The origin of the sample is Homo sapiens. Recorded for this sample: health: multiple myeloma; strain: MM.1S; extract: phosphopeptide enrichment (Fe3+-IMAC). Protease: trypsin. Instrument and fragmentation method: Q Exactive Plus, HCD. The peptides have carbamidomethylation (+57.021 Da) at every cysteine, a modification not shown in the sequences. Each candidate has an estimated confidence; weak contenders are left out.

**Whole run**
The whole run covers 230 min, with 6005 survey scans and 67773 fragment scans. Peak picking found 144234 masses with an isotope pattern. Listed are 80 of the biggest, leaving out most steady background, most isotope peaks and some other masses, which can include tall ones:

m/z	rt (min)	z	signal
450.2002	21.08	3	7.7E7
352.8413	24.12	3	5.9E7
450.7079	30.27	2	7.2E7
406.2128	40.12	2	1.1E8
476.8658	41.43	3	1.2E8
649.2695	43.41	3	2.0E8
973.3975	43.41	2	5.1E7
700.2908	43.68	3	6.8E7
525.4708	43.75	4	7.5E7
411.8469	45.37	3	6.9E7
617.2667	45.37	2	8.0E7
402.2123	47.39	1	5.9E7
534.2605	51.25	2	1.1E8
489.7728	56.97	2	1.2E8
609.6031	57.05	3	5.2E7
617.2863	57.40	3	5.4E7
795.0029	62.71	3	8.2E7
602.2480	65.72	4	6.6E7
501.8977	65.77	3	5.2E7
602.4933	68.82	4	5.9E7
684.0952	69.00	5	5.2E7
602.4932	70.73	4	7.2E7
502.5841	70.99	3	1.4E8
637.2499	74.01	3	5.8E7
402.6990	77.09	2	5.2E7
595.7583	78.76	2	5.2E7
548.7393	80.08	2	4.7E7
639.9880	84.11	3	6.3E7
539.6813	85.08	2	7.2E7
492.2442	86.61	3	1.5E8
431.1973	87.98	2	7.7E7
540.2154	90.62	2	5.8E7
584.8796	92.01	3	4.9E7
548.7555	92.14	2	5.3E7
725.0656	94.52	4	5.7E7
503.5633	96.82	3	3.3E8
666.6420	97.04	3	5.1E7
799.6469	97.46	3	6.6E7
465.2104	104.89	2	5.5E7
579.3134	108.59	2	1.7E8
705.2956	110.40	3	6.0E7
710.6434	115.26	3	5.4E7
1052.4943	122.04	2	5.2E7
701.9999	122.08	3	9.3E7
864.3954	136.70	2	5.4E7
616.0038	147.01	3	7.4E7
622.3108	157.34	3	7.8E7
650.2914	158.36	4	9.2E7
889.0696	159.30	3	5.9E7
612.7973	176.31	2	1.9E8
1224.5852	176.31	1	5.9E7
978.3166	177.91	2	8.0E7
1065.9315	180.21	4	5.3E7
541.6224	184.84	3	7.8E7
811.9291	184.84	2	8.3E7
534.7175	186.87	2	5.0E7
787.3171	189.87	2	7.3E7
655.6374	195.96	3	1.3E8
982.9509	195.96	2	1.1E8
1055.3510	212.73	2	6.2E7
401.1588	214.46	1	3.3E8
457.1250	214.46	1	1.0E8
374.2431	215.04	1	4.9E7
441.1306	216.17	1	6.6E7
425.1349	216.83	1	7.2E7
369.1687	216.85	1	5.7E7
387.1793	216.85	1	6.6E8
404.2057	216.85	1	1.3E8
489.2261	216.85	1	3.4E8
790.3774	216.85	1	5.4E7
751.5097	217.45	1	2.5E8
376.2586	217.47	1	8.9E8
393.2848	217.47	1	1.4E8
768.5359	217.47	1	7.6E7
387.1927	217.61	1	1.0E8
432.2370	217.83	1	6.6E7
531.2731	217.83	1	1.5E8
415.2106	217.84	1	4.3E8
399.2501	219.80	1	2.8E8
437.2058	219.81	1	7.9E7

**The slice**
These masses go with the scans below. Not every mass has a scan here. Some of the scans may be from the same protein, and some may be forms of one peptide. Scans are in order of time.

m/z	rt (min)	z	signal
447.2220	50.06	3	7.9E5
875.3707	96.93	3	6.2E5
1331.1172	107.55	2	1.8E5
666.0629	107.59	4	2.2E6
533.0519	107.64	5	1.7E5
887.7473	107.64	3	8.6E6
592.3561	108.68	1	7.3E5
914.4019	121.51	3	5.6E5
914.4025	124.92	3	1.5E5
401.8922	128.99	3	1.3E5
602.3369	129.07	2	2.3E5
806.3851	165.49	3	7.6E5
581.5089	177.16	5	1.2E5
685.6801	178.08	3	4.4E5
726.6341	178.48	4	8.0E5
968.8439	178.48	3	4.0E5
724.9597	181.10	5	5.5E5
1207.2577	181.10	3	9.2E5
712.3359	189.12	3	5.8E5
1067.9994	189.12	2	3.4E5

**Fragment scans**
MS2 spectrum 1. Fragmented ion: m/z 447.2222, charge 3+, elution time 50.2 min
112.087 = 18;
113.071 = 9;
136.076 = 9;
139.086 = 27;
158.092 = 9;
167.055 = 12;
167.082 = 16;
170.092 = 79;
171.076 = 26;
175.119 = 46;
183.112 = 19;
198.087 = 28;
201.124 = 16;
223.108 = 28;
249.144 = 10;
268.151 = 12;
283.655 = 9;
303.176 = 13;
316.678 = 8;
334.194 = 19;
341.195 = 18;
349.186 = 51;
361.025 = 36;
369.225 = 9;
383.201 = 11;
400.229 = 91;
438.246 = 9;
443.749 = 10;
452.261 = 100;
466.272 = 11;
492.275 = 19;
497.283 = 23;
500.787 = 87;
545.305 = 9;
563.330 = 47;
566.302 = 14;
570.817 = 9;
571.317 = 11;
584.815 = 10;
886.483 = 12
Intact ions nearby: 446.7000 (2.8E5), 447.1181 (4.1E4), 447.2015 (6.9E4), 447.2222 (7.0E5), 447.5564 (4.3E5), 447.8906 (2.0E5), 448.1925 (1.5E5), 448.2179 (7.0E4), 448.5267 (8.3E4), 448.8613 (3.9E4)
Annotation: y1 (175.119), y3 (369.225), y4 (466.272), y5 (563.330), y8++ (452.261), y9++ (500.787), y9+++ (334.194), y1-NH3 (158.092), y8-NH3 (886.483), y8-NH3++ (443.749), y9-NH3++ (492.275), y11-H3PO4++ (570.817), b2-H3PO4 (171.076), internal PSR (341.195), internal PPSR (438.246), R-NH3 immonium (112.087), y11-H3PO4++ iso1 (571.317)
Best match: TS(ph)APPSRPPPPR [strong]; alternatively T(ph)SAPPSRPPPPR [very weak]
The peaks do not settle the modification site.
From: Bridging integrator 2 (BIN2, Q9UBW5)

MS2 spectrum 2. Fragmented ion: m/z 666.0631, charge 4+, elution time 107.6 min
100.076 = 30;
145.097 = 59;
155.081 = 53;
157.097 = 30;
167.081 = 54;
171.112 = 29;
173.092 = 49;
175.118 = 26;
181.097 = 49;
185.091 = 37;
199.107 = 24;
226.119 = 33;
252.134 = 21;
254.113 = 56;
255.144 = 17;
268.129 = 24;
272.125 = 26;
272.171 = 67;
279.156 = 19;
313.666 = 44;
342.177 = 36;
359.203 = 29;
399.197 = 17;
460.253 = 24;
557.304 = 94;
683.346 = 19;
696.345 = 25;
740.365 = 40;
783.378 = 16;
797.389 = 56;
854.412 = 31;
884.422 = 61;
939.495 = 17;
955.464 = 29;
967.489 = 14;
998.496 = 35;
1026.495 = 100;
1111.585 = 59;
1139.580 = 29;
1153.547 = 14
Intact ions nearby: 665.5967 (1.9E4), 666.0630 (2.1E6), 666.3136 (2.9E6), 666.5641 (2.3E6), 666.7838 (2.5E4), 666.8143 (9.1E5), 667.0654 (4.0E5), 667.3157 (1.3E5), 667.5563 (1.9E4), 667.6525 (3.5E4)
Annotation: y1 (175.118), y2 (272.171), y3 (359.203), y4 (460.253), y5 (557.304), y5++ (279.156), b2 (173.092), b11 (1026.495), b12 (1139.580), y2-NH3 (255.144), y3-NH3 (342.177), y6-H3PO4++ (313.666), y7-H3PO4 (683.346), y8-H3PO4 (740.365), y9-H3PO4 (797.389), y9-H3PO4++ (399.197), y10-H3PO4 (884.422), y11-H3PO4 (955.464), b2-H2O (155.081), b3-H2O (226.119), a2 (145.097), a11 (998.496), a12 (1111.585), internal SP-CO (157.097), internal SP-H2O (167.081), internal PT-CO (171.112), internal PT-H2O (181.097), internal SP (185.091), internal PT (199.107), internal PSS-H2O (254.113), internal PSS (272.125)
Best match: ATASPRPSSGNIPSSPTASGGGS(ph)PTSPR [very strong]
From: Bridging integrator 2 (BIN2, Q9UBW5)

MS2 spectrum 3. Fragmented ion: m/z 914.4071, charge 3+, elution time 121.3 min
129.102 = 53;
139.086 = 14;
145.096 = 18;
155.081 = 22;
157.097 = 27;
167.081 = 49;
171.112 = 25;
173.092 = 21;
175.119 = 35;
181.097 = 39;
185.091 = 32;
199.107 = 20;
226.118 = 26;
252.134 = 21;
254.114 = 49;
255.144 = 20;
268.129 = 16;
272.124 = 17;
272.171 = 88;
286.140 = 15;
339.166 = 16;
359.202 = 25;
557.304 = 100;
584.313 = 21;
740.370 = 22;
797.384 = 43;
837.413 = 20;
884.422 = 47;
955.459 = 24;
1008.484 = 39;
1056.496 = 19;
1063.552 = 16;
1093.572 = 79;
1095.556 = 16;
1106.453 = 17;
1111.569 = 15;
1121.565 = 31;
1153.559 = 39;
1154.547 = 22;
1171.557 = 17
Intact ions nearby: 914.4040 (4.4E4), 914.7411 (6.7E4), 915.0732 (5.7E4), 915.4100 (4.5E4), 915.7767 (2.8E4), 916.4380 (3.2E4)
Annotation: y1 (175.119), y2 (272.171), y3 (359.202), y5 (557.304), b2 (173.092), b6 (584.313), b11 (1106.453), y2-NH3 (255.144), y8-H3PO4 (740.370), y9-H3PO4 (797.384), y10-H3PO4 (884.422), y11-H3PO4 (955.459), y12-H3PO4 (1056.496), y13-H3PO4 (1153.559), b2-H2O (155.081), b3-H2O (226.118), b9-H3PO4 (837.413), b11-H3PO4 (1008.484), b12-H3PO4 (1121.565), a2 (145.096), internal SP-CO (157.097), internal SP-H2O (167.081), internal PT-CO (171.112), internal PT-H2O (181.097), internal SP (185.091), internal PT (199.107), internal PSS-H2O (254.114), internal SPT-H2O (268.129), internal PSS (272.124), internal SPT (286.140)
Best match: ATASPRPS(ph)SGNIPSSPTASGGGS(ph)PTSPR [weak]; alternatively ATASPRPSS(ph)GNIPSSPTASGGGS(ph)PTSPR [weak]; alternatively ATAS(ph)PRPSSGNIPSSPTASGGGS(ph)PTSPR [very weak]
The peaks do not settle the modification site.
From: Bridging integrator 2 (BIN2, Q9UBW5)

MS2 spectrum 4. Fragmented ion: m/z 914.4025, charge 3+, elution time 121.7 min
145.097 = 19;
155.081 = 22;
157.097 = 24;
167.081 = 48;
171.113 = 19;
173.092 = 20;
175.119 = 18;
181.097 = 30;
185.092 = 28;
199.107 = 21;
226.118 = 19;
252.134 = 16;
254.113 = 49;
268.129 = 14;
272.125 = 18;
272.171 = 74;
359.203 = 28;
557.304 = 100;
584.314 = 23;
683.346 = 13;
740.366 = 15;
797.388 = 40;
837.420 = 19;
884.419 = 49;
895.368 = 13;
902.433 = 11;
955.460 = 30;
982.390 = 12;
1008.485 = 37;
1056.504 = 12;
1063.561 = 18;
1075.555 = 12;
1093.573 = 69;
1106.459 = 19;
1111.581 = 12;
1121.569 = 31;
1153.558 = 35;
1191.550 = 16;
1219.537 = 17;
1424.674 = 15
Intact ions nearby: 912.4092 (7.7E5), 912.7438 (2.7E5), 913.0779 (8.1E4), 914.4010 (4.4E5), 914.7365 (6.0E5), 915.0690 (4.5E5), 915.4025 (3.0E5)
Annotation: y1 (175.119), y2 (272.171), y3 (359.203), y5 (557.304), y9 (895.368), y10 (982.390), b2 (173.092), b6 (584.314), b11 (1106.459), b12 (1219.537), y7-H3PO4 (683.346), y8-H3PO4 (740.366), y9-H3PO4 (797.388), y10-H3PO4 (884.419), y11-H3PO4 (955.460), y12-H3PO4 (1056.504), y13-H3PO4 (1153.558), y16-H3PO4 (1424.674), b2-H2O (155.081), b3-H2O (226.118), b9-H3PO4 (837.420), b11-H3PO4 (1008.485), b12-H3PO4 (1121.569), a2 (145.097), a12 (1191.550), internal SP-CO (157.097), internal SP-H2O (167.081), internal PT-CO (171.113), internal PT-H2O (181.097), internal SP (185.092), internal PT (199.107), internal PSS-H2O (254.113), internal PSS (272.125)
Best match: ATASPRPS(ph)SGNIPSSPTASGGGS(ph)PTSPR [weak]; alternatively ATASPRPSS(ph)GNIPSSPTASGGGS(ph)PTSPR [weak]; alternatively ATAS(ph)PRPSSGNIPSSPTASGGGS(ph)PTSPR [very weak]
The peaks do not settle the modification site.
From: Bridging integrator 2 (BIN2, Q9UBW5)

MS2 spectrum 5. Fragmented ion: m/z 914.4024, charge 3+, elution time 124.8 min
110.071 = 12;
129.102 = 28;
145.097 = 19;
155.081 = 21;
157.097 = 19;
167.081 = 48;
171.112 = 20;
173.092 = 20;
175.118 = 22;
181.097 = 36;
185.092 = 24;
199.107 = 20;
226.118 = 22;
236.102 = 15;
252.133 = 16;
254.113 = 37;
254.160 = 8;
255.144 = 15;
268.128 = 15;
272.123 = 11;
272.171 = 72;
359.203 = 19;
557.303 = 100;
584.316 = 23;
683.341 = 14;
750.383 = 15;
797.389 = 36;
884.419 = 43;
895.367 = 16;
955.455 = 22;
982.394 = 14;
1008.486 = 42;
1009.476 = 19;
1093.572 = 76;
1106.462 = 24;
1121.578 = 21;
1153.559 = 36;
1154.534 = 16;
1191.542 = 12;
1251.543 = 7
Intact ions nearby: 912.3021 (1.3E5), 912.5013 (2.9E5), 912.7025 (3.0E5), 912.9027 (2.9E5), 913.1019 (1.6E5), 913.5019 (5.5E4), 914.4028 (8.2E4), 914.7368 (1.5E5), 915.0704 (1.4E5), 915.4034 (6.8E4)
Against scan 2, the neutral mass is about 79.96 Da heavier. The peaks in common include scan 2's b2, y1, y2, y3 and y5. Shifted by that mass: scan 2's b11 to 1106.462.
Annotation: y1 (175.118), y2 (272.171), y3 (359.203), y5 (557.303), y9 (895.367), y10 (982.394), y13 (1251.543), b2 (173.092), b6 (584.316), b11 (1106.462), y2-H2O (254.160), y2-NH3 (255.144), y7-H3PO4 (683.341), y9-H3PO4 (797.389), y10-H3PO4 (884.419), y11-H3PO4 (955.455), y13-H3PO4 (1153.559), b2-H2O (155.081), b3-H2O (226.118), b8-H3PO4 (750.383), b11-H3PO4 (1008.486), b12-H3PO4 (1121.578), a2 (145.097), internal SP-CO (157.097), internal SP-H2O (167.081), internal PT-CO (171.112), internal PT-H2O (181.097), internal SP (185.092), internal PT (199.107), internal PSS-H2O (254.113), internal PSS (272.123)
Best match: ATASPRPS(ph)SGNIPSSPTASGGGS(ph)PTSPR [weak]; alternatively ATASPRPSS(ph)GNIPSSPTASGGGS(ph)PTSPR [very weak]; alternatively ATAS(ph)PRPSSGNIPSSPTASGGGS(ph)PTSPR [very weak]
The peaks do not settle the modification site.
From: Bridging integrator 2 (BIN2, Q9UBW5)

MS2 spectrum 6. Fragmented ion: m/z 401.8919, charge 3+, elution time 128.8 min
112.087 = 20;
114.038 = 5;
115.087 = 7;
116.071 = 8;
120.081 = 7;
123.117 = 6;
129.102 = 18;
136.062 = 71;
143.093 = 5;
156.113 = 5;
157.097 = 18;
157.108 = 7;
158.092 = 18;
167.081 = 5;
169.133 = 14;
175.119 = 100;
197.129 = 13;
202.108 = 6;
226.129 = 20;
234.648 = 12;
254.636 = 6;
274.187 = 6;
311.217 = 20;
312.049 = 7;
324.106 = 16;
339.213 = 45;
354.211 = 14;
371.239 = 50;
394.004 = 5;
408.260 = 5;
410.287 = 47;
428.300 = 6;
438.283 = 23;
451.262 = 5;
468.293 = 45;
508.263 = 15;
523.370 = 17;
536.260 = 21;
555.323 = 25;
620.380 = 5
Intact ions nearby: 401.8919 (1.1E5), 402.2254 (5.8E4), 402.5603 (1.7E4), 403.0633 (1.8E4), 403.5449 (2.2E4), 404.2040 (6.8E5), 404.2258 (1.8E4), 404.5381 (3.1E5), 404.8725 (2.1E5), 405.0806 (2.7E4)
Annotation: y1 (175.119), y2 (274.187), y3 (371.239), y4 (468.293), y4++ (234.648), y5 (555.323), b2 (324.106), b4 (536.260), y1-H2O (157.108), y1-NH3 (158.092), y3-NH3 (354.211), y4-NH3 (451.262), b2-H3PO4 (226.129), b3-H3PO4 (339.213), b4-H3PO4 (438.283), a4 (508.263), internal PV-CO (169.133), internal PV (197.129), R-NH3 immonium (112.087)
Best match: RS(ph)LVISPPVR [very strong]
From: Bridging integrator 2 (BIN2, Q9UBW5)

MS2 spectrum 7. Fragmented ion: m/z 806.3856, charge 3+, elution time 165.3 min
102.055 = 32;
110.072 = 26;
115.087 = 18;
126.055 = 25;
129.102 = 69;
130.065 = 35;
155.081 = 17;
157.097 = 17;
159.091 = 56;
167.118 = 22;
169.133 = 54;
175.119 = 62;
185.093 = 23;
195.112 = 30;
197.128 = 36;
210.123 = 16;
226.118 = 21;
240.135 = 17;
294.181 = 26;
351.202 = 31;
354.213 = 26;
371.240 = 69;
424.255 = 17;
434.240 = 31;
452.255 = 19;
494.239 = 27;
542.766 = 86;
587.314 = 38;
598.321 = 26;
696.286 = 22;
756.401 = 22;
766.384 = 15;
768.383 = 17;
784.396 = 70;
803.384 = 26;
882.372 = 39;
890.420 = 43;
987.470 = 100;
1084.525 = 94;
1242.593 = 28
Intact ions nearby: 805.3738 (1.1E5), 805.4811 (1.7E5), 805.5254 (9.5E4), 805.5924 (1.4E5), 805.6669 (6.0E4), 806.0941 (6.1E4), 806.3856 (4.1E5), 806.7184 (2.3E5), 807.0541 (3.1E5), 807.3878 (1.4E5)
Annotation: y1 (175.119), y3 (371.240), y5 (587.314), y7 (803.384), y8 (890.420), y9 (987.470), y9++ (494.239), y10 (1084.525), y10++ (542.766), y12 (1242.593), y15++ (768.383), b7 (882.372), y3-NH3 (354.213), b6-H3PO4 (598.321), b7-H3PO4 (784.396), internal VG-CO (129.102), internal VG (157.097), internal PP-CO (167.118), internal PV-CO (169.133), internal PS (185.093), internal PP (195.112), internal PV (197.128), internal PPV (294.181), internal PPVG (351.202), E immonium (102.055), W immonium (159.091)
Best match: KIS(ph)SEAWPPVGTPPSSESEPVR [weak]; alternatively KISS(ph)EAWPPVGTPPSSESEPVR [weak]
The peaks do not settle the modification site.
From: Hematopoietic lineage cell-specific protein (HCLS1, P14317)

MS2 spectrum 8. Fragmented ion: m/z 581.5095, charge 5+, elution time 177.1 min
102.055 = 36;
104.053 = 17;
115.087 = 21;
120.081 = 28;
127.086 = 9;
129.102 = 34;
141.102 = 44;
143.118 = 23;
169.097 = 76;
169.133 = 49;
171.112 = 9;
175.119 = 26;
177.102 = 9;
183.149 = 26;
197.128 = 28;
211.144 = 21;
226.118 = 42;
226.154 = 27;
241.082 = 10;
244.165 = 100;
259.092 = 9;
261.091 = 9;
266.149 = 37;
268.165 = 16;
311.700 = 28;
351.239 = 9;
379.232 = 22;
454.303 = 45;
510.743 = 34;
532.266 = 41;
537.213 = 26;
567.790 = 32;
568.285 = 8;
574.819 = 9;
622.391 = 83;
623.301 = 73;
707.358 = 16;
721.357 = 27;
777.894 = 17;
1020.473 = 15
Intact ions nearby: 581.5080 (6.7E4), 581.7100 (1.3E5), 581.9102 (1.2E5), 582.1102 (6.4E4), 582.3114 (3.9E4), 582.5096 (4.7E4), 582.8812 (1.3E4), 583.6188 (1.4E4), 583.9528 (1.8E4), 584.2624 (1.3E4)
Annotation: y2 (244.165), y4 (454.303), y6 (622.391), y6++ (311.700), b2 (171.112), b9 (1020.473), b9++ (510.743), b11++ (623.301), b13++ (721.357), b14++ (777.894), y1-H2O (129.102), y2-H2O (226.154), a2 (143.118), internal PAP (266.149), internal PAV (268.165), internal PAPL (379.232), E immonium (102.055), M immonium (104.053)
Best match: AVTKRS(ph)PEAPQPVIAMEEPAVPAPLPK [moderate]; alternatively AVT(ph)KRSPEAPQPVIAMEEPAVPAPLPK [very weak]
The peaks do not settle the modification site.
From: Hematopoietic lineage cell-specific protein (HCLS1, P14317)

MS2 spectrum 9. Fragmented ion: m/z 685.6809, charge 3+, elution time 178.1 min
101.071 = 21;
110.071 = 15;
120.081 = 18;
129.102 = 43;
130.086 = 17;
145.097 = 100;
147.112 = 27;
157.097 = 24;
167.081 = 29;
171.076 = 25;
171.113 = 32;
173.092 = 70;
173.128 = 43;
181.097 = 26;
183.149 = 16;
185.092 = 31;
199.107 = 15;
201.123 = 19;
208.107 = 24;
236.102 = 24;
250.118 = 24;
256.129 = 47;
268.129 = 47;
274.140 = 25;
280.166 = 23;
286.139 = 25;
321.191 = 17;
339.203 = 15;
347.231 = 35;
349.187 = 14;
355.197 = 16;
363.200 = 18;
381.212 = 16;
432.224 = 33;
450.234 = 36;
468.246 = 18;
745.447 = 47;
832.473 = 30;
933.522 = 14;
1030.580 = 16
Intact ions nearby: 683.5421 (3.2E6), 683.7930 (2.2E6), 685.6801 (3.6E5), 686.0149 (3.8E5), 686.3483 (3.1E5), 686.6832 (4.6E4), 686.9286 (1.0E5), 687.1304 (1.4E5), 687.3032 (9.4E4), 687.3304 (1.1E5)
Annotation: y1 (147.112), y3 (347.231), y7 (745.447), y8 (832.473), y9 (933.522), y10 (1030.580), b2 (173.092), b3 (274.140), y1-H2O (129.102), y1-NH3 (130.086), b3-H2O (256.129), b4-H2O (355.197), a2 (145.097), internal PTS-H2O (268.129), internal PTS (286.139)
Best match: TATVSSPLTS(ph)PTSPSTLSLK [weak]; alternatively TATVSS(ph)PLTSPTSPSTLSLK [very weak]; alternatively TATVSSPLT(ph)SPTSPSTLSLK [very weak]
The peaks do not settle the modification site.
From: Bridging integrator 2 (BIN2, Q9UBW5)

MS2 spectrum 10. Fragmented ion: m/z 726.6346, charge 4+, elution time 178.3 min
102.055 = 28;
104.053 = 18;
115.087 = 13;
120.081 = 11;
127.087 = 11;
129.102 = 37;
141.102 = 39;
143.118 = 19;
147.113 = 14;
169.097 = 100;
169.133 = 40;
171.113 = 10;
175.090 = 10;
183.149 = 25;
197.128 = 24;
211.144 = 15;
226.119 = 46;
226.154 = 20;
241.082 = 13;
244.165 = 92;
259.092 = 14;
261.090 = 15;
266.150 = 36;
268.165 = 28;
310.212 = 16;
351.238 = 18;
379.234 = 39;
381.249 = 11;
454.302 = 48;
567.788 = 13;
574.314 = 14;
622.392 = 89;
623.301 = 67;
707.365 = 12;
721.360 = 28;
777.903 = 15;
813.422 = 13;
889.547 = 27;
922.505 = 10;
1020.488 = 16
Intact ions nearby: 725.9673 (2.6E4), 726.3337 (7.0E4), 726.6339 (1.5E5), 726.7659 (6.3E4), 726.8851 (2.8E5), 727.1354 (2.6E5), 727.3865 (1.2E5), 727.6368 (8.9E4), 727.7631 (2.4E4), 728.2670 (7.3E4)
Annotation: y1 (147.113), y2 (244.165), y4 (454.302), y6 (622.392), y9 (889.547), y11++ (574.314), b2 (171.113), b9 (1020.488), b11++ (623.301), b13++ (721.360), b14++ (777.903), b15++ (813.422), y1-H2O (129.102), y2-H2O (226.154), b9-H3PO4 (922.505), a2 (143.118), internal AP-CO (141.102), internal AP (169.097), internal PV-CO (169.133), internal PL-CO (183.149), internal PV (197.128), internal PL (211.144), internal PQ (226.119), internal EE-H2O (241.082), internal EE (259.092), internal ME (261.090), internal PAP (266.150), internal PAV (268.165), internal PVI (310.212), internal PAPL (379.234), internal PVIA (381.249), E immonium (102.055), M immonium (104.053)
Best match: AVTKRS(ph)PEAPQPVIAMEEPAVPAPLPK [moderate]; alternatively AVT(ph)KRSPEAPQPVIAMEEPAVPAPLPK [very weak]
The peaks do not settle the modification site.
From: Hematopoietic lineage cell-specific protein (HCLS1, P14317)

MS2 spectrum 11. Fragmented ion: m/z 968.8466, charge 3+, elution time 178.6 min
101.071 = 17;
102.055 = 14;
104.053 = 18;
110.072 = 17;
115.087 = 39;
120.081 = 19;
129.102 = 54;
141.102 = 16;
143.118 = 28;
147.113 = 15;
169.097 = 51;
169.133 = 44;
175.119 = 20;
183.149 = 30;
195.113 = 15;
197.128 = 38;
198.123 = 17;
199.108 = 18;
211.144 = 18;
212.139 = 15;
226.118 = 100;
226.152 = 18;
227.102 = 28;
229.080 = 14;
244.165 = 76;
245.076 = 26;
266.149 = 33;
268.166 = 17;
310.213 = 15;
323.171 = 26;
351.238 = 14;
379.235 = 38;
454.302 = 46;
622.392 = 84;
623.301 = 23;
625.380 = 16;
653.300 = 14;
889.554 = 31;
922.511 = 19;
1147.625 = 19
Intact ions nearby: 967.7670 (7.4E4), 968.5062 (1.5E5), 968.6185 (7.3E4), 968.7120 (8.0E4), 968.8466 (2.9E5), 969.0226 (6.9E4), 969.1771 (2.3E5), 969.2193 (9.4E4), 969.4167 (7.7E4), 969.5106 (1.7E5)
Annotation: y1 (147.113), y2 (244.165), y4 (454.302), y6 (622.392), y9 (889.554), y11 (1147.625), b11++ (623.301), y1-H2O (129.102), b6-H3PO4 (625.380), b9-H3PO4 (922.511), a2 (143.118), internal PAP (266.149), internal PAV (268.166), internal PVI (310.213), internal PQP (323.171), internal PAPL (379.235), Q immonium (101.071), E immonium (102.055), M immonium (104.053)
Best match: AVTKRS(ph)PEAPQPVIAMEEPAVPAPLPK at M+1 [moderate]; alternatively AVT(ph)KRSPEAPQPVIAMEEPAVPAPLPK at M+1 [very weak]
The peaks do not settle the modification site.
From: Hematopoietic lineage cell-specific protein (HCLS1, P14317)

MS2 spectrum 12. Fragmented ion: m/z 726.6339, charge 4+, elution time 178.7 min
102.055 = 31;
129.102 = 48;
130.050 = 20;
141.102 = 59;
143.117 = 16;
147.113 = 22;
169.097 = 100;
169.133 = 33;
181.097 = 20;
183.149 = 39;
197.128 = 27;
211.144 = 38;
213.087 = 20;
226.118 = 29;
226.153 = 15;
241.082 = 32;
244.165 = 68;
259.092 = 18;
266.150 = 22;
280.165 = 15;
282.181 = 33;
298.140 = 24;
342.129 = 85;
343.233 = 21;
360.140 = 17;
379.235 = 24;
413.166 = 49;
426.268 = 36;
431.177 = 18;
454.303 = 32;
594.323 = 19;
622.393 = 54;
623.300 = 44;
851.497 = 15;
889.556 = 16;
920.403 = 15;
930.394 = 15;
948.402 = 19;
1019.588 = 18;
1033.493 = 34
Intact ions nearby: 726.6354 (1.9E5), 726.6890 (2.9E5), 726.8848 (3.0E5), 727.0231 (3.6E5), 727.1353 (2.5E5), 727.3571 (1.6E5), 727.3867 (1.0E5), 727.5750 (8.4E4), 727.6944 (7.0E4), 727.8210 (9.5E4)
Annotation: y1 (147.113), y2 (244.165), y4 (454.303), y6 (622.393), y9 (889.556), b11++ (623.300), y1-H2O (129.102), y2-H2O (226.153), a2 (143.117), E immonium (102.055)
Best match: AVTKRS(ph)PEAPQPVIAMEEPAVPAPLPK [weak]; alternatively AVT(ph)KRSPEAPQPVIAMEEPAVPAPLPK [very weak]
The peaks do not settle the modification site.
From: Hematopoietic lineage cell-specific protein (HCLS1, P14317), if the peptide is right

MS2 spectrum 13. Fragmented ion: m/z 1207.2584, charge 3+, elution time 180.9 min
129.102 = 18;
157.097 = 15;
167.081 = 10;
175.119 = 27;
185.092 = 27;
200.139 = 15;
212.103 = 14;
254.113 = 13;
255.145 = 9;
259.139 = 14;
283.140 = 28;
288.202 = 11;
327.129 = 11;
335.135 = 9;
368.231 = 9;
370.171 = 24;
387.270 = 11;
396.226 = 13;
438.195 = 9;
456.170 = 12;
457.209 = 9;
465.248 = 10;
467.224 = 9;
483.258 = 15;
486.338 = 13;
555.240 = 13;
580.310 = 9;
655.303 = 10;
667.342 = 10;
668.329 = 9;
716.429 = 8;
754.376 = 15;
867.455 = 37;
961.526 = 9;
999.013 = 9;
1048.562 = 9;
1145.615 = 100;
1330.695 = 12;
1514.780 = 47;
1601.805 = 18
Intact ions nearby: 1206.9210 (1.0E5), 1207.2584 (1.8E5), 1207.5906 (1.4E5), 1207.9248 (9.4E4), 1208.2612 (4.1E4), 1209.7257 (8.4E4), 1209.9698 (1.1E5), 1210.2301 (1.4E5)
Annotation: y1 (175.119), y2 (288.202), y3 (387.270), y4 (486.338), y6 (716.429), y9 (961.526), y10 (1048.562), y11 (1145.615), y13 (1330.695), y15 (1514.780), y16 (1601.805), y21++ (999.013), b2 (200.139), b6-H3PO4 (655.303), b7-H3PO4 (754.376), b8-H3PO4 (867.455), internal PS-CO (157.097), internal PS-H2O (167.081), internal PS (185.092), internal PGG (212.103), internal GQP (283.140), internal PSGQ (370.171), internal PGGAL (396.226), internal PSGQP (467.224), internal PGGALS (483.258)
Best match: AKS(ph)QEEVLPSSTTPSPGGALSPSGQPSSSATEVVLR at M+1 [strong]
From: Bridging integrator 2 (BIN2, Q9UBW5)

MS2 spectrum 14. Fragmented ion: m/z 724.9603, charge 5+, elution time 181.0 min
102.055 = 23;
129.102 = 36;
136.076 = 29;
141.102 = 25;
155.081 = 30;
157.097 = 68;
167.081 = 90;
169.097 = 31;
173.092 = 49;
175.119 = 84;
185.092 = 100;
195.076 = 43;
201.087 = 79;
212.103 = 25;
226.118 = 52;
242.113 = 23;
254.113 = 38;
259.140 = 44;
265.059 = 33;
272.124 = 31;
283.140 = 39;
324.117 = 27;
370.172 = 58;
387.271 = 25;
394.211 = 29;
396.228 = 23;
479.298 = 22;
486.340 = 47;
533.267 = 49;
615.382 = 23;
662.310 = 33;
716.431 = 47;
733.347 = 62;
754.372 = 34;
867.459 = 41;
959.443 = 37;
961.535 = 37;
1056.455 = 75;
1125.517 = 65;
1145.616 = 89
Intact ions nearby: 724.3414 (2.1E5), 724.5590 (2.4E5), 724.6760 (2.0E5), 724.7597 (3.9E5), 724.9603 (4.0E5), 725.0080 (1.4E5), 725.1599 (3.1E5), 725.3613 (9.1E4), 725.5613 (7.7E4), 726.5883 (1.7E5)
Annotation: y1 (175.119), y3 (387.271), y4 (486.340), y5 (615.382), y6 (716.431), y9 (961.535), y11 (1145.616), b7-H3PO4 (754.372), b8-H3PO4 (867.459), internal PGG (212.103), internal SPG (242.113), internal PSS-H2O (254.113), internal PSS (272.124), internal GQP (283.140), internal PSGQ (370.172), E immonium (102.055)
Best match: AKS(ph)QEEVLPSSTTPSPGGALSPSGQPSSSATEVVLR at M+2 [moderate]
From: Bridging integrator 2 (BIN2, Q9UBW5), if the peptide is right

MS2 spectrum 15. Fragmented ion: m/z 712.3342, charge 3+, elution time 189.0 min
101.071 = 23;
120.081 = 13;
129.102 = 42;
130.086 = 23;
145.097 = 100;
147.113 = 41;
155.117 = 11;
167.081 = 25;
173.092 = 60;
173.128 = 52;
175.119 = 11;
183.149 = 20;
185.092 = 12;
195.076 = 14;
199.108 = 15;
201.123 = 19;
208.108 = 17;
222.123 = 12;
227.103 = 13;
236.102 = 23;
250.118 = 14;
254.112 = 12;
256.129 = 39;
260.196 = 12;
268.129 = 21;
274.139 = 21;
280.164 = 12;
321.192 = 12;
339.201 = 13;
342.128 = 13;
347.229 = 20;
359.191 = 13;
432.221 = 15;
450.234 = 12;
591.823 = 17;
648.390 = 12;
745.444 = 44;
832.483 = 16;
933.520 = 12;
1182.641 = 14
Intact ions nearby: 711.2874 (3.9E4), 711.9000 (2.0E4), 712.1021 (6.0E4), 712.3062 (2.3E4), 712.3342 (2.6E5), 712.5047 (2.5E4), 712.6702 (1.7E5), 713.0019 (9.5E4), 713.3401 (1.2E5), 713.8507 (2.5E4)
Annotation: y1 (147.113), y2 (260.196), y3 (347.229), y6 (648.390), y7 (745.444), y8 (832.483), y9 (933.520), b2 (173.092), b3 (274.139), y1-H2O (129.102), y1-NH3 (130.086), b3-H2O (256.129), a2 (145.097), internal SP-H2O (167.081), internal TV-CO (173.128), internal SP (185.092), internal PT (199.108), internal TV (201.123), internal ATVS (359.191)
Best match: TATVSS(ph)PLTS(ph)PTSPSTLSLK [weak]; alternatively TATVSS(ph)PLT(ph)SPTSPSTLSLK [very weak]; alternatively TATVSSPLT(ph)S(ph)PTSPSTLSLK [very weak]; alternatively TATVS(ph)SPLTS(ph)PTSPSTLSLK [very weak]
The peaks do not settle the modification site.
From: Bridging integrator 2 (BIN2, Q9UBW5), if the peptide is right

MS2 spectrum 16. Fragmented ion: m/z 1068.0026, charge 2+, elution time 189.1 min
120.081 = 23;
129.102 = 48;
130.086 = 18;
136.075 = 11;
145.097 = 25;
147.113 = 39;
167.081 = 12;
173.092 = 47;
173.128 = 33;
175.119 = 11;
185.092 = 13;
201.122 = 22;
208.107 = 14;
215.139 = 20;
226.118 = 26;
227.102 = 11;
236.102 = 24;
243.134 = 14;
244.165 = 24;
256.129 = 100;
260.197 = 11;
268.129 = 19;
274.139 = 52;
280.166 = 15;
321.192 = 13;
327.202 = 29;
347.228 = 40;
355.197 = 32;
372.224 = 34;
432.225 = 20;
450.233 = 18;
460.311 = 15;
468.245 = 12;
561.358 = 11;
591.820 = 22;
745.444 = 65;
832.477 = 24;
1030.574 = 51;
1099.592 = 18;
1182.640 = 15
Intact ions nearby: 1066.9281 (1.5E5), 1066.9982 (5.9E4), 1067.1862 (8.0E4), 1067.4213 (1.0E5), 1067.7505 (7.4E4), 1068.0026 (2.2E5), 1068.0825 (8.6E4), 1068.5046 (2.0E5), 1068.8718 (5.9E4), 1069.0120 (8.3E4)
Annotation: y1 (147.113), y2 (260.197), y3 (347.228), y4 (460.311), y5 (561.358), y7 (745.444), y8 (832.477), y10 (1030.574), b2 (173.092), b3 (274.139), y1-H2O (129.102), y1-NH3 (130.086), y11-H3PO4 (1099.592), b3-H2O (256.129), b4-H2O (355.197), a2 (145.097), internal SP-H2O (167.081), internal TV-CO (173.128), internal SP (185.092), internal TV (201.122), internal LT (215.139)
Best match: TATVSS(ph)PLTS(ph)PTSPSTLSLK [moderate]; alternatively TATVS(ph)SPLTS(ph)PTSPSTLSLK [very weak]; alternatively TATVSSPLT(ph)S(ph)PTSPSTLSLK [very weak]
The peaks do not settle the modification site.
From: Bridging integrator 2 (BIN2, Q9UBW5)

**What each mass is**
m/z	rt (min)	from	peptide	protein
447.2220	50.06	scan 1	TS(ph)APPSRPPPPR (site uncertain)	BIN2
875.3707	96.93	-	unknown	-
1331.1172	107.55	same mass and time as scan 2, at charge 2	ATASPRPSSGNIPSSPTASGGGS(ph)PTSPR	BIN2
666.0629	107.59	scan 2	ATASPRPSSGNIPSSPTASGGGS(ph)PTSPR	BIN2
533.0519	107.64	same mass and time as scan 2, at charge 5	ATASPRPSSGNIPSSPTASGGGS(ph)PTSPR	BIN2
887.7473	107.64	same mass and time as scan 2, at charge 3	ATASPRPSSGNIPSSPTASGGGS(ph)PTSPR	BIN2
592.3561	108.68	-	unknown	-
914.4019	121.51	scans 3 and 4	ATASPRPS(ph)SGNIPSSPTASGGGS(ph)PTSPR (site uncertain)	BIN2
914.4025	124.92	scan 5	ATASPRPS(ph)SGNIPSSPTASGGGS(ph)PTSPR (site uncertain)	BIN2
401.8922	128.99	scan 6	RS(ph)LVISPPVR	BIN2
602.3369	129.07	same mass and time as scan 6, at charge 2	RS(ph)LVISPPVR	BIN2
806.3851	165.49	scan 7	KIS(ph)SEAWPPVGTPPSSESEPVR (site uncertain)	HCLS1
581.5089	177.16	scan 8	AVTKRS(ph)PEAPQPVIAMEEPAVPAPLPK (site uncertain)	HCLS1
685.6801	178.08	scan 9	TATVSSPLTS(ph)PTSPSTLSLK (site uncertain)	BIN2
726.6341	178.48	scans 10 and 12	AVTKRS(ph)PEAPQPVIAMEEPAVPAPLPK (site uncertain)	HCLS1
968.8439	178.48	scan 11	AVTKRS(ph)PEAPQPVIAMEEPAVPAPLPK at M+1 (site uncertain)	HCLS1
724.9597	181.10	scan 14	AKS(ph)QEEVLPSSTTPSPGGALSPSGQPSSSATEVVLR at M+2 (uncertain)	BIN2, if the peptide is right
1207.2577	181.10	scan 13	AKS(ph)QEEVLPSSTTPSPGGALSPSGQPSSSATEVVLR at M+1	BIN2
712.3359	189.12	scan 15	TATVSS(ph)PLTS(ph)PTSPSTLSLK (only a guess)	BIN2, if the peptide is right
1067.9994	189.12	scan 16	TATVSS(ph)PLTS(ph)PTSPSTLSLK (site uncertain)	BIN2

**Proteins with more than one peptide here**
- Scans 1, 2, 3, 4, 5, 6, 9, 13 and 16: 5 peptides of Bridging integrator 2 (BIN2, Q9UBW5). These scans cover residues 258-287, 355-390 and 410-449 of its 565 residues. Scans 14 and 15 may belong here too.
- Scans 7, 8, 10 and 11: 2 peptides of Hematopoietic lineage cell-specific protein (HCLS1, P14317). These scans cover residues 270-318 of its 486 residues. Scan 12 may belong here too.